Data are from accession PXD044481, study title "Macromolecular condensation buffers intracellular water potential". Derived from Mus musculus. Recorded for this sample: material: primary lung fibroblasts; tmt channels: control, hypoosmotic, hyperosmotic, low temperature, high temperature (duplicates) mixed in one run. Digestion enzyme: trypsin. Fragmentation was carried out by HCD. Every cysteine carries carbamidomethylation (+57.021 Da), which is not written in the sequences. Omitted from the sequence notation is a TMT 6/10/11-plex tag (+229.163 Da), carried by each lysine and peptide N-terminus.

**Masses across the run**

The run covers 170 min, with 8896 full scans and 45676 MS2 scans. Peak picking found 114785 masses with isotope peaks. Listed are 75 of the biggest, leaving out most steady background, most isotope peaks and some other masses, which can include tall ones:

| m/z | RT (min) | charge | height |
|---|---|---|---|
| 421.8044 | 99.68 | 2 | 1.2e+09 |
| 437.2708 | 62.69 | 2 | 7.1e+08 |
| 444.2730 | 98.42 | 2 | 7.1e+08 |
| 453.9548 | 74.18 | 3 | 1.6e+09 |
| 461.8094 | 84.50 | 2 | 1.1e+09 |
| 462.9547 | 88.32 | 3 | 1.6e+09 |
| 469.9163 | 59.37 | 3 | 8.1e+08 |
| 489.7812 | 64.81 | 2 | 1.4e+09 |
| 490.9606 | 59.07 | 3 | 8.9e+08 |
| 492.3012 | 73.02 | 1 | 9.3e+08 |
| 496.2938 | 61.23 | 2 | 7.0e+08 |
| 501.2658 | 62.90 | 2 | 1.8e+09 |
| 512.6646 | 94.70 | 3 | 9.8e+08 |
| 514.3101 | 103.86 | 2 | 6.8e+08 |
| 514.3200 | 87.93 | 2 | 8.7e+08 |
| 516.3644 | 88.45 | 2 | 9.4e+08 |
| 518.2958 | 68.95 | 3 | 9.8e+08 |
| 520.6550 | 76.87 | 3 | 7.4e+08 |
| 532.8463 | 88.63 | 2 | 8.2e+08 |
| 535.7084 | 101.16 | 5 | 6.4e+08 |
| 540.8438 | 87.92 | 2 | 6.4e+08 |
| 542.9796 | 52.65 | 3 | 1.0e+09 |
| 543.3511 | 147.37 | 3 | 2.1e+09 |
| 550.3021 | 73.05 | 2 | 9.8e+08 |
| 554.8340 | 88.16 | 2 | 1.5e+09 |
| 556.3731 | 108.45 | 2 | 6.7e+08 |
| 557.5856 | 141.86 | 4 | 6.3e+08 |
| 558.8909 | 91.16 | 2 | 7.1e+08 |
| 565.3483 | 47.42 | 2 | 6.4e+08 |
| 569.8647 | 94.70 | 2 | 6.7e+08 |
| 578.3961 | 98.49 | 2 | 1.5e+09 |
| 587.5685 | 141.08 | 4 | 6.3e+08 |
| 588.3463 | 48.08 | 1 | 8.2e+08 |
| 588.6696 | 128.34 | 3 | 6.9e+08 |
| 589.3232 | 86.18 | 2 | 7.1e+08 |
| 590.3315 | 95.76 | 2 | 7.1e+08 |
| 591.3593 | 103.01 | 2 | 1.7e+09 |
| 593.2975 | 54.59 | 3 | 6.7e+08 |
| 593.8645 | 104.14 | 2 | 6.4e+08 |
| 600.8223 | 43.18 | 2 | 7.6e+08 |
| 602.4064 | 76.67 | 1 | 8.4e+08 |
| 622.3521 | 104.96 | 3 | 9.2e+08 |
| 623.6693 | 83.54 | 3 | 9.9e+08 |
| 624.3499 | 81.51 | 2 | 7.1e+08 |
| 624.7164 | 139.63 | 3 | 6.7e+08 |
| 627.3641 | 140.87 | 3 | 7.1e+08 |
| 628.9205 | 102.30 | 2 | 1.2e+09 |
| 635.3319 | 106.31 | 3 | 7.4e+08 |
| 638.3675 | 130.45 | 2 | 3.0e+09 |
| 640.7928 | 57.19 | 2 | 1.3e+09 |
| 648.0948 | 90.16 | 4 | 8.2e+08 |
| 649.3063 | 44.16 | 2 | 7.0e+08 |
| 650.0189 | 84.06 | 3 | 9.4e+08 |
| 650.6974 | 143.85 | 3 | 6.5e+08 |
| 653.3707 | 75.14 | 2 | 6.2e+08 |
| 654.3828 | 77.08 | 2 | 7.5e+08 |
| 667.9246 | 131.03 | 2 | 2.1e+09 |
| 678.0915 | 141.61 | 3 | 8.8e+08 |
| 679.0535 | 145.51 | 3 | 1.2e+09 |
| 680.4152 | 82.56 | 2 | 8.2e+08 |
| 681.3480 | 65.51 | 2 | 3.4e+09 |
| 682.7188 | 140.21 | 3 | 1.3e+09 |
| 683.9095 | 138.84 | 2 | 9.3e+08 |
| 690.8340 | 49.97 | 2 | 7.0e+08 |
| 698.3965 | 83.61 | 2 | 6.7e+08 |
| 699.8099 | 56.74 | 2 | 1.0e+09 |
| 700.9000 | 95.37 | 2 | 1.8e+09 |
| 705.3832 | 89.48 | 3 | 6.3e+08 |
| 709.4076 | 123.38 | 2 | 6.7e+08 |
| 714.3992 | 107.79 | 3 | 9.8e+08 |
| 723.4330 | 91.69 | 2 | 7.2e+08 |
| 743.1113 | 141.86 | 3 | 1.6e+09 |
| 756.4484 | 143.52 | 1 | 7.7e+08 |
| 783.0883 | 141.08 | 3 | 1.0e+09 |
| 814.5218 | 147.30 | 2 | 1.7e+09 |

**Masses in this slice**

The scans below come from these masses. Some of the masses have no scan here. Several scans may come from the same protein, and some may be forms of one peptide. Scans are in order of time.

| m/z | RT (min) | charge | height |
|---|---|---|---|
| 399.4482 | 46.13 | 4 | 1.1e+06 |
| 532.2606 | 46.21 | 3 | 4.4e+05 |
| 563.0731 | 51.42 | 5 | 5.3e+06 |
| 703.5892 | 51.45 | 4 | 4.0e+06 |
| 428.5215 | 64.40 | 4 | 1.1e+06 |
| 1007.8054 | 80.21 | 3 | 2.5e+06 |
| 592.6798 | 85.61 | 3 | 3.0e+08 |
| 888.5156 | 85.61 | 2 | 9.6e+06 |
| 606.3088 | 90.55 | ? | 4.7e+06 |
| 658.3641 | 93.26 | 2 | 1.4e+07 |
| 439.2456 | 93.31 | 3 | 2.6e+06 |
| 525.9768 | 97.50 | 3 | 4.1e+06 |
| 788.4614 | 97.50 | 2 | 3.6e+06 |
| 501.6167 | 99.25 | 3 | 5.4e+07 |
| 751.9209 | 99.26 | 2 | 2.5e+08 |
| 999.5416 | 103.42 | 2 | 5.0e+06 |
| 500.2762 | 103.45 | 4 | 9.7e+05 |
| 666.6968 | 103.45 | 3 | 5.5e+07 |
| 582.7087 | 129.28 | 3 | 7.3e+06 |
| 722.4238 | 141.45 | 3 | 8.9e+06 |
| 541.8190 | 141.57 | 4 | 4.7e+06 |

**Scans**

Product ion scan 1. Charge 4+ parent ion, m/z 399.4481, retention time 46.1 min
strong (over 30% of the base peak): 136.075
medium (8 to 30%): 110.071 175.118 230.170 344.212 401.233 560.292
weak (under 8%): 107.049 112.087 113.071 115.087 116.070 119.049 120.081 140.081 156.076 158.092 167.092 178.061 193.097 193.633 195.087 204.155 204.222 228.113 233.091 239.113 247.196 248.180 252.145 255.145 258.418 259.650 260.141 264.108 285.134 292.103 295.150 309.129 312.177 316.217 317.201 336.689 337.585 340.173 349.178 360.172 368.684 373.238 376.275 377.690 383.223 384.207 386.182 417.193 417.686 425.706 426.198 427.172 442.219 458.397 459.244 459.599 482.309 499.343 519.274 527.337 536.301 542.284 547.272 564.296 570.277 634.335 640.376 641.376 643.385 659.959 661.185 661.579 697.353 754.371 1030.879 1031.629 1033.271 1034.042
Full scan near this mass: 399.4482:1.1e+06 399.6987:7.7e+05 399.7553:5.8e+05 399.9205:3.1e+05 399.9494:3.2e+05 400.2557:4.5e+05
Potential peptides:
  NGYYNGHTFHR (0.99)
Source protein: Peptidylprolyl isomerase domain and WD repeat-containing protein 1 (Ppwd1, Q8CEC6)
Annotated peaks:
136.075 imm(Y)
401.233 b2
110.071 imm(H)
175.118 y1
344.212 b1
560.292 y4
230.170 cleaved tag
373.238 a2
536.301 a3
564.296 b3
459.244 y3
195.087 internal-GH
312.177 y2
158.092 y1-17
120.081 imm(F)
340.173 y5-18^2
112.087 imm(R-17)
384.207 b2-17
316.217 a1
167.092 internal-GH-28
754.371 y6
368.684 y6-18^2
349.178 y5^2
383.223 b2-18
295.150 y2-17
309.129 internal-NGH
426.198 y7-17^2
377.690 y6^2
547.272 b3-17
442.219 y3-17
697.353 y5
239.113 internal-HT
386.182 internal-HTF
542.284 y4-18
285.134 internal-FH
425.706 y7-18^2

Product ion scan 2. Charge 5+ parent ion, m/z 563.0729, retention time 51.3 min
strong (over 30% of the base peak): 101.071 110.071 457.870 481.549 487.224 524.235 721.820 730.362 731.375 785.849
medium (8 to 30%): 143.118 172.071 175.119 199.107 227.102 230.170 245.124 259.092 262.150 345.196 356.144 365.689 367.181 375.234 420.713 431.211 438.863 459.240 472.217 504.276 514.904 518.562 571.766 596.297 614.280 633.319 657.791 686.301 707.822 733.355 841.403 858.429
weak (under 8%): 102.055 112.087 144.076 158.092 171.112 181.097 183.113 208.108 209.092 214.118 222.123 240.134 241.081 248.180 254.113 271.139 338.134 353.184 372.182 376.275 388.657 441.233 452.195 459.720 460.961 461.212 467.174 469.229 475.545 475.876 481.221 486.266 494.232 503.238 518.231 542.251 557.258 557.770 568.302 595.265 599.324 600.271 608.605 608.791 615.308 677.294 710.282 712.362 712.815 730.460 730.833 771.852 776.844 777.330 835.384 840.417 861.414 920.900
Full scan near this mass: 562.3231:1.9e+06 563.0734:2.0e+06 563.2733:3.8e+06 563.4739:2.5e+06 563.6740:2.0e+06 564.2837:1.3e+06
Potential peptides:
  DNHHQGSHGDGAQVNGIQPEEISR (0.99)
Source protein: General vesicular transport factor p115 (Uso1, Q9Z1Z0)
Annotated peaks:
101.071 imm(Q)
721.820 b12^2
524.235 b13^3
785.849 b13^2
457.870 b11^3
110.071 imm(H)
481.549 b12^3
596.297 b3
175.119 y1
365.689 y6^2
504.276 y4
633.319 y5
356.144 internal-PEE
686.301 b11^2
858.429 y7
841.403 y7-17
172.071 internal-NG
657.791 b10^2
375.234 y3
227.102 internal-PE
420.713 y7-18^2
262.150 y2
345.196 b1
438.863 b10^3
143.118 internal-GI-28
199.107 internal-PE-28
614.280 b16^3
367.181 b4^2
245.124 b4^3
733.355 b4
459.240 b2
431.211 b5^2
571.766 b8^2
259.092 internal-EE
230.170 cleaved tag
568.302 a3
271.139 internal-VNG
158.092 y1-17
840.417 y7-18
209.092 internal-PE-18
861.414 b5
777.330 b13-17^2
776.844 b13-18^2
338.134 internal-PEE-18
102.055 imm(E)
214.118 internal-VN
144.076 internal-NG-28
557.258 b14^3
494.232 b7-18^2
835.384 b14^2
615.308 y5-18
712.815 b12-18^2
712.362 y6-18
486.266 y4-18
469.229 internal-PEEI
112.087 imm(R-17)
459.720 b6^2
241.081 internal-EE-18
503.238 b7^2
677.294 b11-18^2
441.233 b2-18
171.112 internal-GI

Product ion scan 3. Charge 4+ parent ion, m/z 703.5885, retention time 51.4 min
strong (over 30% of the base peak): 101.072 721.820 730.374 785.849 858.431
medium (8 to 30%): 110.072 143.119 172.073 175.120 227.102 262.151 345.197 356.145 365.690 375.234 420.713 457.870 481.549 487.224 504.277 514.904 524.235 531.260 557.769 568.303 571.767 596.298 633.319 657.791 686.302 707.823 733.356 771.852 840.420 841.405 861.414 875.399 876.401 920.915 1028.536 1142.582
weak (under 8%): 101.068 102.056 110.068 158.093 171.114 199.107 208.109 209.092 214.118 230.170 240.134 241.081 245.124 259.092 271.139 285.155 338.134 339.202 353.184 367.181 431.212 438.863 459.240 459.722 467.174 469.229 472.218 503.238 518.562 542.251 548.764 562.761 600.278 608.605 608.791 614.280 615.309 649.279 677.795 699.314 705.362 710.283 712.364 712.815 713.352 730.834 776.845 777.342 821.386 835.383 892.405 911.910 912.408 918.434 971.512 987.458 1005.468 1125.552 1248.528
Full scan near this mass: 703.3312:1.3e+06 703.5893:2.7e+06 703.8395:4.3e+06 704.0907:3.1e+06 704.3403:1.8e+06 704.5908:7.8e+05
Same neutral mass as scan 2, at another charge and at about the same time. Shared peaks include scan 2's b16^3, y1, y2, y3, y4, y5, y6^2 and y7.
Potential peptides:
  DNHHQGSHGDGAQVNGIQPEEISR (0.99)
Source protein: General vesicular transport factor p115 (Uso1, Q9Z1Z0)
Annotated peaks:
730.374 y6
785.849 b13^2
721.820 b12^2
858.431 y7
101.072 imm(Q)
596.298 b3
457.870 b11^3
686.302 b11^2
524.235 b13^3
175.120 y1
110.072 imm(H)
657.791 b10^2
841.405 y7-17
504.277 y4
481.549 b12^3
345.197 b1
356.145 internal-PEE
375.234 y3
365.690 y6^2
633.319 y5
420.713 y7-18^2
733.356 b4
262.151 y2
1028.536 y9
920.915 b16^2
172.073 internal-NG
840.420 y7-18
1142.582 y10
568.303 a3
227.102 internal-PE
571.767 b8^2
861.414 b5
143.119 internal-GI-28
777.342 b13-17^2
614.280 b16^3
259.092 internal-EE
459.240 b2
562.761 b8-18^2
835.383 b14^2
367.181 b4^2
431.212 b5^2
912.408 b16-17^2
285.155 internal-NGI
600.278 b9^2
892.405 b15^2
438.863 b10^3
271.139 internal-VNG
209.092 internal-PE-18
776.845 b13-18^2
245.124 b4^3
199.107 internal-PE-28
230.170 cleaved tag
971.512 y8
712.815 b12-18^2
705.362 a4
338.134 internal-PEE-18
469.229 internal-PEEI
158.093 y1-17
339.202 internal-IQP
615.309 y5-18
241.081 internal-EE-18
1005.468 b7
987.458 b7-18
649.279 b10-17^2
911.910 b16-18^2
918.434 b6
712.364 y6-18
459.722 b6^2
713.352 y6-17
214.118 internal-VN
1125.552 y10-17
102.056 imm(E)
677.795 b11-17^2
503.238 b7^2
171.114 internal-GI

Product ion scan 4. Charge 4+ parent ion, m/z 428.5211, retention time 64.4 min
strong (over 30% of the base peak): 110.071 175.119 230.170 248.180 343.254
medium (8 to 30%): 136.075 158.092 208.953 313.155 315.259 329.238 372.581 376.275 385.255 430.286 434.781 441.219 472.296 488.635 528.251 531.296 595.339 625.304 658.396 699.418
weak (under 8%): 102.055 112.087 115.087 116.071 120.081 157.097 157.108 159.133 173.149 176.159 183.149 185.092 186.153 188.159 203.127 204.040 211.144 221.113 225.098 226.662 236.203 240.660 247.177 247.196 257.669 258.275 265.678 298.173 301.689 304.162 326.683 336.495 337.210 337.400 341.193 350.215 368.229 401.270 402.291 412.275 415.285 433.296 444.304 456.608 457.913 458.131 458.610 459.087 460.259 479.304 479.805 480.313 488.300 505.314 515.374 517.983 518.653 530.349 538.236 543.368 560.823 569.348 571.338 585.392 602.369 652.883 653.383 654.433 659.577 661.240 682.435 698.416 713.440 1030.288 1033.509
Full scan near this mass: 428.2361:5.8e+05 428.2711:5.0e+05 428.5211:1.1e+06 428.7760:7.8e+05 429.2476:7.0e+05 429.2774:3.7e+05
Potential peptides: no reliable match

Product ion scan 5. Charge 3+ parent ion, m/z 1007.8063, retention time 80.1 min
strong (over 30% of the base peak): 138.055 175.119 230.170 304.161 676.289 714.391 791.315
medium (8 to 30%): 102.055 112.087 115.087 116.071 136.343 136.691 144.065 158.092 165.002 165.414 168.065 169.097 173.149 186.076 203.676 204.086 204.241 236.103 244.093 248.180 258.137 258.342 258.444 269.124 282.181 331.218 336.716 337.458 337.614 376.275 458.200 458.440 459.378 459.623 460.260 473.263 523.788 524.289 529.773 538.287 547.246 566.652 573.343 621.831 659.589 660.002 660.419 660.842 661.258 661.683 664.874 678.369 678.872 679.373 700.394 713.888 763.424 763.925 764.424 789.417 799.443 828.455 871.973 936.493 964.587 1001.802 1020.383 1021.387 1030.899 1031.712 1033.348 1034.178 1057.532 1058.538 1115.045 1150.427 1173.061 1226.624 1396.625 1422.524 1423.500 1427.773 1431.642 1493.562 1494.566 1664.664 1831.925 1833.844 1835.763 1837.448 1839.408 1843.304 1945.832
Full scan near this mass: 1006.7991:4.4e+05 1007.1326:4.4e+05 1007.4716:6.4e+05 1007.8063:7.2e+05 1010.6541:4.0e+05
Potential peptides:
  TELSEREPALAVAGSEENDDENEER selected as M+3 (0.98)
Source protein: Peptidylprolyl isomerase domain and WD repeat-containing protein 1 (Ppwd1, Q8CEC6)
Annotated peaks:
175.119 y1
230.170 cleaved tag
304.161 y2
714.391 b11^2 M+1
676.289 y5
791.315 y6
102.055 imm(E)
547.246 y4
1058.538 b7-17 M+1
679.373 b10^2 M+2
764.424 b12^2 M+2
678.872 b10^2 M+1
713.888 b11^2
460.260 b2
331.218 b1
1494.566 y13 M+1
763.925 b12^2 M+1
1057.532 b7-17
473.263 b6^2
158.092 y1-17
678.369 b10^2
789.417 b5
621.831 b9^2
112.087 imm(R-17)
1021.387 y8 M+1
1422.524 y12
763.424 b12^2
282.181 internal-PAL
1493.562 y13
573.343 b3
1020.383 y8

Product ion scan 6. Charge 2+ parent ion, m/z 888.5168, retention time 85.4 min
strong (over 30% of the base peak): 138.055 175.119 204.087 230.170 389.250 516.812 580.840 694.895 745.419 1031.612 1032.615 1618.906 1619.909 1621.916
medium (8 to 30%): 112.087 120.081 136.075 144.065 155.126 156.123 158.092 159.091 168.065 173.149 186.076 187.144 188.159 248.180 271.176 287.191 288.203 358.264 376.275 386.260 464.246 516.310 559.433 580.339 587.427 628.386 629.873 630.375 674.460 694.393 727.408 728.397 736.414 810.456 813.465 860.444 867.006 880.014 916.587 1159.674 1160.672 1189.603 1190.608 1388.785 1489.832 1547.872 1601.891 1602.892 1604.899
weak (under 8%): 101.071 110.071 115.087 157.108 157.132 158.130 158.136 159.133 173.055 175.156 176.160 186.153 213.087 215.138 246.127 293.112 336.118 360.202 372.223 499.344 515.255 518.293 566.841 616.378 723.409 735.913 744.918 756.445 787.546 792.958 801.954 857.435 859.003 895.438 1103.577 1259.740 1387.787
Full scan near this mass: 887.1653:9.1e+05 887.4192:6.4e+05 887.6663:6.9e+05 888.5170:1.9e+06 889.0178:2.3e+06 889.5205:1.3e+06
Potential peptides:
  KSLEDQVETLR (0.99)
Source protein: Glucosidase 2 subunit beta (Prkcsh, O08795)
Annotated peaks:
175.119 y1
230.170 cleaved tag
745.419 y6
1032.615 b5 M+1
1031.612 b5
516.812 b5^2 M+1
389.250 y3
516.310 b5^2
587.427 b1
580.339 b6^2
158.092 y1-17
727.408 y6-18
860.444 y7
1160.672 b6 M+1
916.587 b4
271.176 y2-17
694.393 b8^2
629.873 b7^2
559.433 a1
1189.603 y10
674.460 b2
288.203 y2
112.087 imm(R-17)
1159.674 b6
728.397 y6-17
744.918 b9^2
372.223 y3-17
518.293 y4
787.546 b3
101.071 imm(Q)
735.913 b9-18^2
1387.787 b8
157.108 y1-18
Likely co-fragmented peptide: GVLEQGWQADSTTR, charge 2, m/z 888.96; its peaks: b2 386.260, y4 464.246, b3 499.344, b4 628.386, b5 756.445, b6 813.465

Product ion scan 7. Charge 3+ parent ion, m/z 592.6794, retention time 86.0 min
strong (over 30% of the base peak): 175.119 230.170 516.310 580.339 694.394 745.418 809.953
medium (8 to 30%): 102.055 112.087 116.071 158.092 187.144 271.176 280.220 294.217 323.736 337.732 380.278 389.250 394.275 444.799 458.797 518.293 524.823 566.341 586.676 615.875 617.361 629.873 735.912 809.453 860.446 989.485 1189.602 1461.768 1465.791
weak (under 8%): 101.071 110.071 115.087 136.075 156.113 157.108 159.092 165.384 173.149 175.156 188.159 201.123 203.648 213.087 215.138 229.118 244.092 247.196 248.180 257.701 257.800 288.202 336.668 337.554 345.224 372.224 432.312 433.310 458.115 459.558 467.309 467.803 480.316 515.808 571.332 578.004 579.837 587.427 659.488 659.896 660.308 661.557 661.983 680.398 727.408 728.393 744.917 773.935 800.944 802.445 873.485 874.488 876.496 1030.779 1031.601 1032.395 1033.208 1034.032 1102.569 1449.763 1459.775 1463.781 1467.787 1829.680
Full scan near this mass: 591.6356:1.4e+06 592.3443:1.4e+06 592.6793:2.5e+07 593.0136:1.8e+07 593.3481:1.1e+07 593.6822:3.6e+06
Same neutral mass as scan 6, at another charge. The peaks in common include that scan's b9^2, y1, y2, y3, y4, y6, y7 and y10.
Potential peptides:
  KSLEDQVETLR (0.99)
Source protein: Glucosidase 2 subunit beta (Prkcsh, O08795)
Annotated peaks:
516.310 b5^2
175.119 y1
580.339 b6^2
745.418 y6
230.170 cleaved tag
694.394 b8^2
629.873 b7^2
389.250 y3
458.797 b4^2
337.732 b2^2
158.092 y1-17
1189.602 y10
394.275 b3^2
860.446 y7
989.485 y8
735.912 b9-18^2
102.055 imm(E)
518.293 y4
271.176 y2-17
187.144 internal-TL-28
586.676 prec-18^3
617.361 y5
112.087 imm(R-17)
294.217 b1^2
288.202 y2
744.917 b9^2
728.393 y6-17
215.138 internal-TL
244.092 internal-DQ
1102.569 y9
727.408 y6-18
101.071 imm(Q)
372.224 y3-17
201.123 internal-SL
587.427 b1
571.332 b6-18^2
229.118 internal-VE
157.108 y1-18

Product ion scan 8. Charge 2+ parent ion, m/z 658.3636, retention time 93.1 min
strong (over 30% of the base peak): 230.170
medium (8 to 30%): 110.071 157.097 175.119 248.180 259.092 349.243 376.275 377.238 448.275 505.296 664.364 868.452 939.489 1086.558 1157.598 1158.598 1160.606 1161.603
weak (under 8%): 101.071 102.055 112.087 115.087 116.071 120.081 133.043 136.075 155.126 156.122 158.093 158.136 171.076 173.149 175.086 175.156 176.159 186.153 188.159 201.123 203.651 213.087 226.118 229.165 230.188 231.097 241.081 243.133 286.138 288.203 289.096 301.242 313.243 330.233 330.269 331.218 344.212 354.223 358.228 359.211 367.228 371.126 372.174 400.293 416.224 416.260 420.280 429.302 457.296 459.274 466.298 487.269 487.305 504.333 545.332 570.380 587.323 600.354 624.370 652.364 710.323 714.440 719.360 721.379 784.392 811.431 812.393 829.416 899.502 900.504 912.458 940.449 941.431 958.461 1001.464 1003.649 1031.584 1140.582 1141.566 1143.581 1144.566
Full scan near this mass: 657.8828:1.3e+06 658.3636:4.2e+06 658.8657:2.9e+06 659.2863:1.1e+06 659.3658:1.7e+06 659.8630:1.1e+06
Potential peptides:
  FAGFCQK (0.99)
Source protein: N-acetyl-D-glucosamine kinase (Nagk, Q9QZ08)
Annotated peaks:
230.170 cleaved tag
377.238 b1
376.275 y1
939.489 y6
349.243 a1
868.452 y5
448.275 b2
664.364 y3
505.296 b3
652.364 b4
504.333 y2
624.370 a4
812.393 b5
120.081 imm(F)
420.280 a2
940.449 b6
811.431 y4
133.043 imm(C(cam))
101.071 imm(Q)
487.305 y2-17
912.458 a6

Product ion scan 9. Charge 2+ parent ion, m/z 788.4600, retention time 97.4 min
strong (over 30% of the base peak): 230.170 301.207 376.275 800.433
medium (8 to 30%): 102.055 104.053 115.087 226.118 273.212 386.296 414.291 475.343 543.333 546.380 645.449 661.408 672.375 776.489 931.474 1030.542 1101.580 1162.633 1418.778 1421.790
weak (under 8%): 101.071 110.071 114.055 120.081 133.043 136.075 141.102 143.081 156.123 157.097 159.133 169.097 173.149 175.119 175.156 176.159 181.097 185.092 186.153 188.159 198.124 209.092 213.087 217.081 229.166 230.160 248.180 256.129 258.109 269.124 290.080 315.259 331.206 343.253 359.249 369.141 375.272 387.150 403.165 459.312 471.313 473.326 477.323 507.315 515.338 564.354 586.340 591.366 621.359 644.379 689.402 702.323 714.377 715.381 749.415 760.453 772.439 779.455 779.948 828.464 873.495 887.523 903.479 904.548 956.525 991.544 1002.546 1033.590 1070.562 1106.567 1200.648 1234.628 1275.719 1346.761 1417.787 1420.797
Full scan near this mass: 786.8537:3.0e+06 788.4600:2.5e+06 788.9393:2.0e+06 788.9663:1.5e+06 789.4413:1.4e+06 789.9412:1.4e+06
Potential peptides:
  AIEEQMVAVK (0.99)
Source protein: RNA cytidine acetyltransferase (Nat10, Q8K224)
Annotated peaks:
230.170 cleaved tag
376.275 y1
301.207 b1
800.433 b5
931.474 b6
546.380 y3
475.343 y2
1030.542 b7
543.333 b3
414.291 b2
1101.580 b8
672.375 b4
273.212 a1
645.449 y4
102.055 imm(E)
776.489 y5
386.296 a2
104.053 imm(M)
1162.633 y8
1200.648 b9
772.439 a5
644.379 a4
904.548 y6
515.338 a3
1033.590 y7
903.479 a6
1275.719 y9
101.071 imm(Q)
779.948 prec-17^2
1002.546 a7
387.150 internal-EEQ
779.455 prec-18^2
887.523 y6-17
258.109 internal-EQ
369.141 internal-EEQ-18
359.249 y1-17

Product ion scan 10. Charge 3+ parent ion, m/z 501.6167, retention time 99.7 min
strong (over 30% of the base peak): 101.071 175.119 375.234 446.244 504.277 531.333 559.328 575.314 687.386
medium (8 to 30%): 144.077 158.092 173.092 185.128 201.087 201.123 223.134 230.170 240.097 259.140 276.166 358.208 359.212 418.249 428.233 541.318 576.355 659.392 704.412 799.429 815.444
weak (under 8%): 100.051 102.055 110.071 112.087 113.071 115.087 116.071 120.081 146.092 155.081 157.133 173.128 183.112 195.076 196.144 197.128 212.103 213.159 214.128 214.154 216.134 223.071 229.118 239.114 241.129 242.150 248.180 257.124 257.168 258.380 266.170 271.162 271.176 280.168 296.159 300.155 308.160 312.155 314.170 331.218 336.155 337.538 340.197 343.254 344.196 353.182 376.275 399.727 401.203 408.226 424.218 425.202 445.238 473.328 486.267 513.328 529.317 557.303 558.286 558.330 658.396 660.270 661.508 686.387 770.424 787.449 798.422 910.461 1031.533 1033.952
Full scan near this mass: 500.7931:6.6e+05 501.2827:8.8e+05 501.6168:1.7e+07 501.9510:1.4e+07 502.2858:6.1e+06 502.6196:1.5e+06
Potential peptides:
  ESLQQLAEVTR (0.99)
Source protein: Glucosidase 2 subunit beta (Prkcsh, O08795)
Annotated peaks:
446.244 b2
575.314 y5
559.328 b3
101.071 imm(Q)
687.386 b4
175.119 y1
375.234 y3
504.277 y4
531.333 a3
259.140 y2-17
815.444 b5
359.212 b1
201.087 internal-AE
230.170 cleaved tag
276.166 y2
158.092 y1-17
428.233 b2-18
201.123 internal-SL
418.249 a2
659.392 a4
799.429 y7-17
541.318 b3-18
358.208 y3-17
185.128 internal-LA
173.092 internal-AE-28
314.170 internal-LAE
787.449 a5
798.422 b5-17
486.267 y4-18
102.055 imm(E)
157.133 internal-LA-28
331.218 a1
112.087 imm(R-17)
183.112 internal-SL-18
300.155 internal-AEV
242.150 internal-LQ
399.727 y7-18^2
214.154 internal-LQ-28
173.128 internal-SL-28
557.303 y5-18
558.286 y5-17
229.118 internal-EV
296.159 internal-LAE-18
257.124 internal-QQ
401.203 internal-AEVT

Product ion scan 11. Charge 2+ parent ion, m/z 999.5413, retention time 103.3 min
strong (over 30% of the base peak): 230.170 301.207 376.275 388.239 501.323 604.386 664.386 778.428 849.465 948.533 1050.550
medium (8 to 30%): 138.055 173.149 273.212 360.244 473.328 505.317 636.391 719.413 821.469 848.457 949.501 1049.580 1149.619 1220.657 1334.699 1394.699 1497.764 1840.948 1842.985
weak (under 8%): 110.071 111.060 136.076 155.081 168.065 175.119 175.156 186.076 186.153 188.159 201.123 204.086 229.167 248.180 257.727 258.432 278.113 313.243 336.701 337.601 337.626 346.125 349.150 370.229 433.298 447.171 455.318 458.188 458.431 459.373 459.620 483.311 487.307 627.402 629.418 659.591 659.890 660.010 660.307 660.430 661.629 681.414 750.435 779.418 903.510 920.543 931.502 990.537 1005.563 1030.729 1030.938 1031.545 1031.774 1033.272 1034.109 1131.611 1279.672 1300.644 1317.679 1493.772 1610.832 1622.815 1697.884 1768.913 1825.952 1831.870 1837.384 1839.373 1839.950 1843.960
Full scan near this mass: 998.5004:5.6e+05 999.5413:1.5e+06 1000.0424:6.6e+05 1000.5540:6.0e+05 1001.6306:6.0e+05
Potential peptides:
  ASLYNAVTTEDVEK (0.99)
Source protein: Phosphoserine aminotransferase (Psat1, Q99K85)
Annotated peaks:
230.170 cleaved tag
376.275 y1
388.239 b2
849.465 b6
501.323 b3
778.428 b5
604.386 y3
1050.550 y7
664.386 b4
301.207 b1
948.533 b7
473.328 a3
505.317 y2
1394.699 b11
273.212 a1
949.501 y6
1149.619 y8
719.413 y4
636.391 a4
821.469 a6
1220.657 y9
1334.699 y10
1497.764 y11
848.457 y5
1049.580 b8
360.244 a2
990.537 prec-18^2
750.435 a5
1697.884 y13
483.311 b3-18
1493.772 b12
920.543 a7
1622.815 b13
136.076 imm(Y)
1279.672 b10
349.150 internal-YNA
1610.832 y12
447.171 internal-TTED
1317.679 y10-17
201.123 internal-SL
487.307 y2-18
370.229 b2-18
346.125 internal-TED
278.113 internal-YN
931.502 b7-17
1131.611 y8-18

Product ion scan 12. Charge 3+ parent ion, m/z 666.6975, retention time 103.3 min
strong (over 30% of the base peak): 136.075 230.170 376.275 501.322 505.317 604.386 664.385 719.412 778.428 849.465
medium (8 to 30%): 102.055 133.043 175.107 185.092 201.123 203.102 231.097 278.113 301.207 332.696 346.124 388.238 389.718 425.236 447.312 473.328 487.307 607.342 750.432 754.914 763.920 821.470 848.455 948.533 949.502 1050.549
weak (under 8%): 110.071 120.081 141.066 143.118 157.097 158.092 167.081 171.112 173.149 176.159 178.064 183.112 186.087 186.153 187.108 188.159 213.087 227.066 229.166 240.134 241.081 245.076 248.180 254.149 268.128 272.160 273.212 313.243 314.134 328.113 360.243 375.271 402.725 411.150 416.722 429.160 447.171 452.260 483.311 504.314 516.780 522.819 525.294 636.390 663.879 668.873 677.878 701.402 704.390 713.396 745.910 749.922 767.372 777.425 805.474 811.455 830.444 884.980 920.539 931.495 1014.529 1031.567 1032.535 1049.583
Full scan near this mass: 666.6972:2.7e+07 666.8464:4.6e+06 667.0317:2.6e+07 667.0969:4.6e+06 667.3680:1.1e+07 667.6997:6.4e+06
The same neutral mass as scan 11, at another charge and at about the same time. Recurring here: scan 11's b8, y1, y2, y3, y4, y5, y6 and y7.
Potential peptides:
  ASLYNAVTTEDVEK (0.99)
Source protein: Phosphoserine aminotransferase (Psat1, Q99K85)
Annotated peaks:
778.428 b5
849.465 b6
505.317 y2
376.275 y1
501.322 b3
664.385 b4
136.075 imm(Y)
230.170 cleaved tag
719.412 y4
604.386 y3
185.092 internal-TT-18
203.102 internal-TT
948.533 b7
848.455 y5
1050.549 y7
388.238 b2
278.113 internal-YN
821.470 a6
949.502 y6
102.055 imm(E)
346.124 internal-TED
231.097 internal-TE
175.107 internal-TT-28
487.307 y2-18
473.328 a3
201.123 internal-SL
301.207 b1
750.432 a5
636.390 a4
447.171 internal-TTED
245.076 internal-ED
920.539 a7
830.444 y5-18
158.092 internal-NA-28
183.112 internal-SL-18
186.087 internal-NA
1049.583 b8
1032.535 y7-18
483.311 b3-18
254.149 internal-AVT-18
143.118 internal-AV-28
227.066 internal-ED-18
1031.567 b8-18
213.087 internal-TE-18
272.160 internal-AVT
273.212 a1
328.113 internal-TED-18
171.112 internal-AV
360.243 a2
701.402 y4-18

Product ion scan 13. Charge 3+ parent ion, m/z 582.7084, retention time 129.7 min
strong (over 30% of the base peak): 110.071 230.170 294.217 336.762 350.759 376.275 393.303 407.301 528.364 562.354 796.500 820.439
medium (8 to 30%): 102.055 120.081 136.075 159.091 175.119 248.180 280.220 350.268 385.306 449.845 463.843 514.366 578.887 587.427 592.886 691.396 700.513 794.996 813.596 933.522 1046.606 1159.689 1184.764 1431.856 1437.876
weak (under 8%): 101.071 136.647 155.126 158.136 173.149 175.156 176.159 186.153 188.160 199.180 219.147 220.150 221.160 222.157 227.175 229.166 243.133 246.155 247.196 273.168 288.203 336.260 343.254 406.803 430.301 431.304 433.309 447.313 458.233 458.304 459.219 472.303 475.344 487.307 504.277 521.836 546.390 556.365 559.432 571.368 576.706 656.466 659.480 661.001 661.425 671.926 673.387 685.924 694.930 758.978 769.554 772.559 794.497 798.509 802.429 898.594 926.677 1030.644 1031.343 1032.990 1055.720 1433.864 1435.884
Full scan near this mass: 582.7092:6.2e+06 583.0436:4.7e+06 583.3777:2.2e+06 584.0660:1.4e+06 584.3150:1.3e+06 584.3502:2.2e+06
Potential peptides:
  KILIEEWK (0.99)
Source protein: Glucosidase 2 subunit beta (Prkcsh, O08795)
Annotated peaks:
230.170 cleaved tag
407.301 b3^2
376.275 y1
350.759 b2^2
294.217 b1^2
562.354 y2
528.364 b5^2
820.439 y4
463.843 b4^2
691.396 y3
592.886 b6^2
933.522 y5
587.427 b1
159.091 imm(W)
813.596 b3
1046.606 y6
700.513 b2
1184.764 b6
1159.689 y7
102.055 imm(E)
926.677 b4
1055.720 b5
673.387 y3-18
576.706 prec-18^3
685.924 b7^2
199.180 internal-IL-28
802.429 y4-18
273.168 y2-17^2
227.175 internal-IL
243.133 internal-IE
559.432 a1

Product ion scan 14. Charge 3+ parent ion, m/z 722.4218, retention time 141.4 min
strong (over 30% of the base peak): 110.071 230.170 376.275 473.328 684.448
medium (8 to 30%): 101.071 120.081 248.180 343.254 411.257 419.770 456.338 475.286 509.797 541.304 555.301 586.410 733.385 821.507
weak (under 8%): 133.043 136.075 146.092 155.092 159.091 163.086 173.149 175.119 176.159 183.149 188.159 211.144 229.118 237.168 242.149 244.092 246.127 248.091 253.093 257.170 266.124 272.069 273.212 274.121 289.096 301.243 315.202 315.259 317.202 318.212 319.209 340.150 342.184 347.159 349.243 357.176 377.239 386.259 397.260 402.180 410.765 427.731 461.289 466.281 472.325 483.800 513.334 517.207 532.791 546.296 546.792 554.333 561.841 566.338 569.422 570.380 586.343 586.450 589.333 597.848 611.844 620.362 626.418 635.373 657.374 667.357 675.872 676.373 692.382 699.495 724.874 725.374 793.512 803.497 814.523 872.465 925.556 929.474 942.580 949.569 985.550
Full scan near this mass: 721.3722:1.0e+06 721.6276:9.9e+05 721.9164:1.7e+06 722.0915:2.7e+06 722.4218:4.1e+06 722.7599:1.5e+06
Potential peptides:
  LLLDHQCLQDLLPK selected as M+1 (0.99)
Source protein: Homocysteine-responsive endoplasmic reticulum-resident ubiquitin-like domain member 1 protein (Herpud1, Q9JJK5)
Annotated peaks:
473.328 y2
684.448 b4
110.071 imm(H)
230.170 cleaved tag
376.275 y1
475.286 b6^2
555.301 b7^2
411.257 b5^2
821.507 b5
101.071 imm(Q)
456.338 b2
343.254 b1
733.385 b10^2
586.410 y3
569.422 b3
183.149 internal-LP-28
699.495 y4
357.176 internal-LQD
211.144 internal-LP
814.523 y5
725.374 b10-17^2 M+1
724.874 b10-17^2
246.127 internal-CL-28
793.512 a5
611.844 b8^2
244.092 internal-QD
315.259 a1
133.043 imm(C(cam))
289.096 internal-QC
949.569 b6
466.281 b6-18^2
546.792 b7-17^2
402.180 internal-QCL
676.373 b9^2 M+1
266.124 internal-HQ
274.121 internal-CL
237.168 y2^2
942.580 y6
517.207 internal-CLQD
675.872 b9^2
546.296 b7-18^2
242.149 internal-LQ
253.093 internal-DH
925.556 y6-17
229.118 internal-LD
803.497 b5-18
667.357 b9-17^2

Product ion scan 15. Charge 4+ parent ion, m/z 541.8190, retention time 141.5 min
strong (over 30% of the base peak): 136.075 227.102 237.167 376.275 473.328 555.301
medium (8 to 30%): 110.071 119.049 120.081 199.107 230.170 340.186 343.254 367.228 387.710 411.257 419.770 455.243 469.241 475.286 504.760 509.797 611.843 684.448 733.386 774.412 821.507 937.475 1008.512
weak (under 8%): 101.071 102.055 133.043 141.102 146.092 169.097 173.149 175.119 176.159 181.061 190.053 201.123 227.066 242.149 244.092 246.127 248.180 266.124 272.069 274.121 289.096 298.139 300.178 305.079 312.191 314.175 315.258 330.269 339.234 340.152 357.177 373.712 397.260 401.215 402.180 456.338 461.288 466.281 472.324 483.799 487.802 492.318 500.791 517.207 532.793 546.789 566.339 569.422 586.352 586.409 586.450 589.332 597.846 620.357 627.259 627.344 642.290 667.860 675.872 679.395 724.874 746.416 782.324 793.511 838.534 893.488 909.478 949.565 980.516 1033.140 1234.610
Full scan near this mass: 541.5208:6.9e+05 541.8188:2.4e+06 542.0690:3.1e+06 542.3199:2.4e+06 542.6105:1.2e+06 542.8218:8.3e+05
Potential peptides:
  LLLDHQCLQDLLPK (0.99)
Source protein: Homocysteine-responsive endoplasmic reticulum-resident ubiquitin-like domain member 1 protein (Herpud1, Q9JJK5)
Annotated peaks:
473.328 y2
376.275 y1
237.167 y2^2
555.301 b7^2
475.286 b6^2
230.170 cleaved tag
733.386 b10^2
684.448 b4
110.071 imm(H)
821.507 b5
411.257 b5^2
611.843 b8^2
343.254 b1
456.338 b2
101.071 imm(Q)
675.872 b9^2
724.874 b10-17^2
949.565 b6
569.422 b3
246.127 internal-CL-28
244.092 internal-QD
274.121 internal-CL
546.789 b7-17^2
402.180 internal-QCL
289.096 internal-QC
793.511 a5
517.207 internal-CLQD
133.043 imm(C(cam))
315.258 a1
357.177 internal-LQD
466.281 b6-18^2
266.124 internal-HQ
242.149 internal-LQ
586.409 y3

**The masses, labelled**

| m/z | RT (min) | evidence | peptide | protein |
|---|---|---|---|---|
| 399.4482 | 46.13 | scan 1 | NGYYNGHTFHR | Ppwd1 |
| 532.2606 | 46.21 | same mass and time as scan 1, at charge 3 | NGYYNGHTFHR | Ppwd1 |
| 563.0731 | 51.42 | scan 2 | DNHHQGSHGDGAQVNGIQPEEISR | Uso1 |
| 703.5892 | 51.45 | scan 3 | DNHHQGSHGDGAQVNGIQPEEISR | Uso1 |
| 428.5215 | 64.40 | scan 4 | unassigned | - |
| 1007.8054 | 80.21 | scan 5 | TELSEREPALAVAGSEENDDENEER selected as M+3 | Ppwd1 |
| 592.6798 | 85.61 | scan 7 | KSLEDQVETLR | Prkcsh |
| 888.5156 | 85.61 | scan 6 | KSLEDQVETLR | Prkcsh |
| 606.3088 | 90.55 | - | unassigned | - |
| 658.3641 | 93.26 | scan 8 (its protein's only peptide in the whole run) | FAGFCQK | Nagk (rests on one peptide) |
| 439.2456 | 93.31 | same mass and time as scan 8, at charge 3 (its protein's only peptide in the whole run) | FAGFCQK | Nagk (rests on one peptide) |
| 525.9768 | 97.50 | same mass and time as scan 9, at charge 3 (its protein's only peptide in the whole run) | AIEEQMVAVK | Nat10 (rests on one peptide) |
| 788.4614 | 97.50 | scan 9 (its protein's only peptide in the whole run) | AIEEQMVAVK | Nat10 (rests on one peptide) |
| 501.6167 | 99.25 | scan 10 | ESLQQLAEVTR | Prkcsh |
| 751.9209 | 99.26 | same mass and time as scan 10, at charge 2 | ESLQQLAEVTR | Prkcsh |
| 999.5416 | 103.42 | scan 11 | ASLYNAVTTEDVEK | Psat1 |
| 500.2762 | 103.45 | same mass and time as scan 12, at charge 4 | ASLYNAVTTEDVEK | Psat1 |
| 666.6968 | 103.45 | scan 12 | ASLYNAVTTEDVEK | Psat1 |
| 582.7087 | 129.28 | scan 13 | KILIEEWK | Prkcsh |
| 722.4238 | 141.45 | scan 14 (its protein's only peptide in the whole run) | LLLDHQCLQDLLPK selected as M+1 | Herpud1 (rests on one peptide) |
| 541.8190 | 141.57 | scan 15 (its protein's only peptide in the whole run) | LLLDHQCLQDLLPK | Herpud1 (rests on one peptide) |

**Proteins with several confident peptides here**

- Scans 1 and 5: 2 peptides of Peptidylprolyl isomerase domain and WD repeat-containing protein 1 (Ppwd1, Q8CEC6). These scans cover residues 25-49 and 525-535 of its 646 residues.
- Scans 6, 7, 10 and 13: 3 peptides of Glucosidase 2 subunit beta (Prkcsh, O08795). These scans cover residues 125-135, 142-149 and 167-177 of its 521 residues.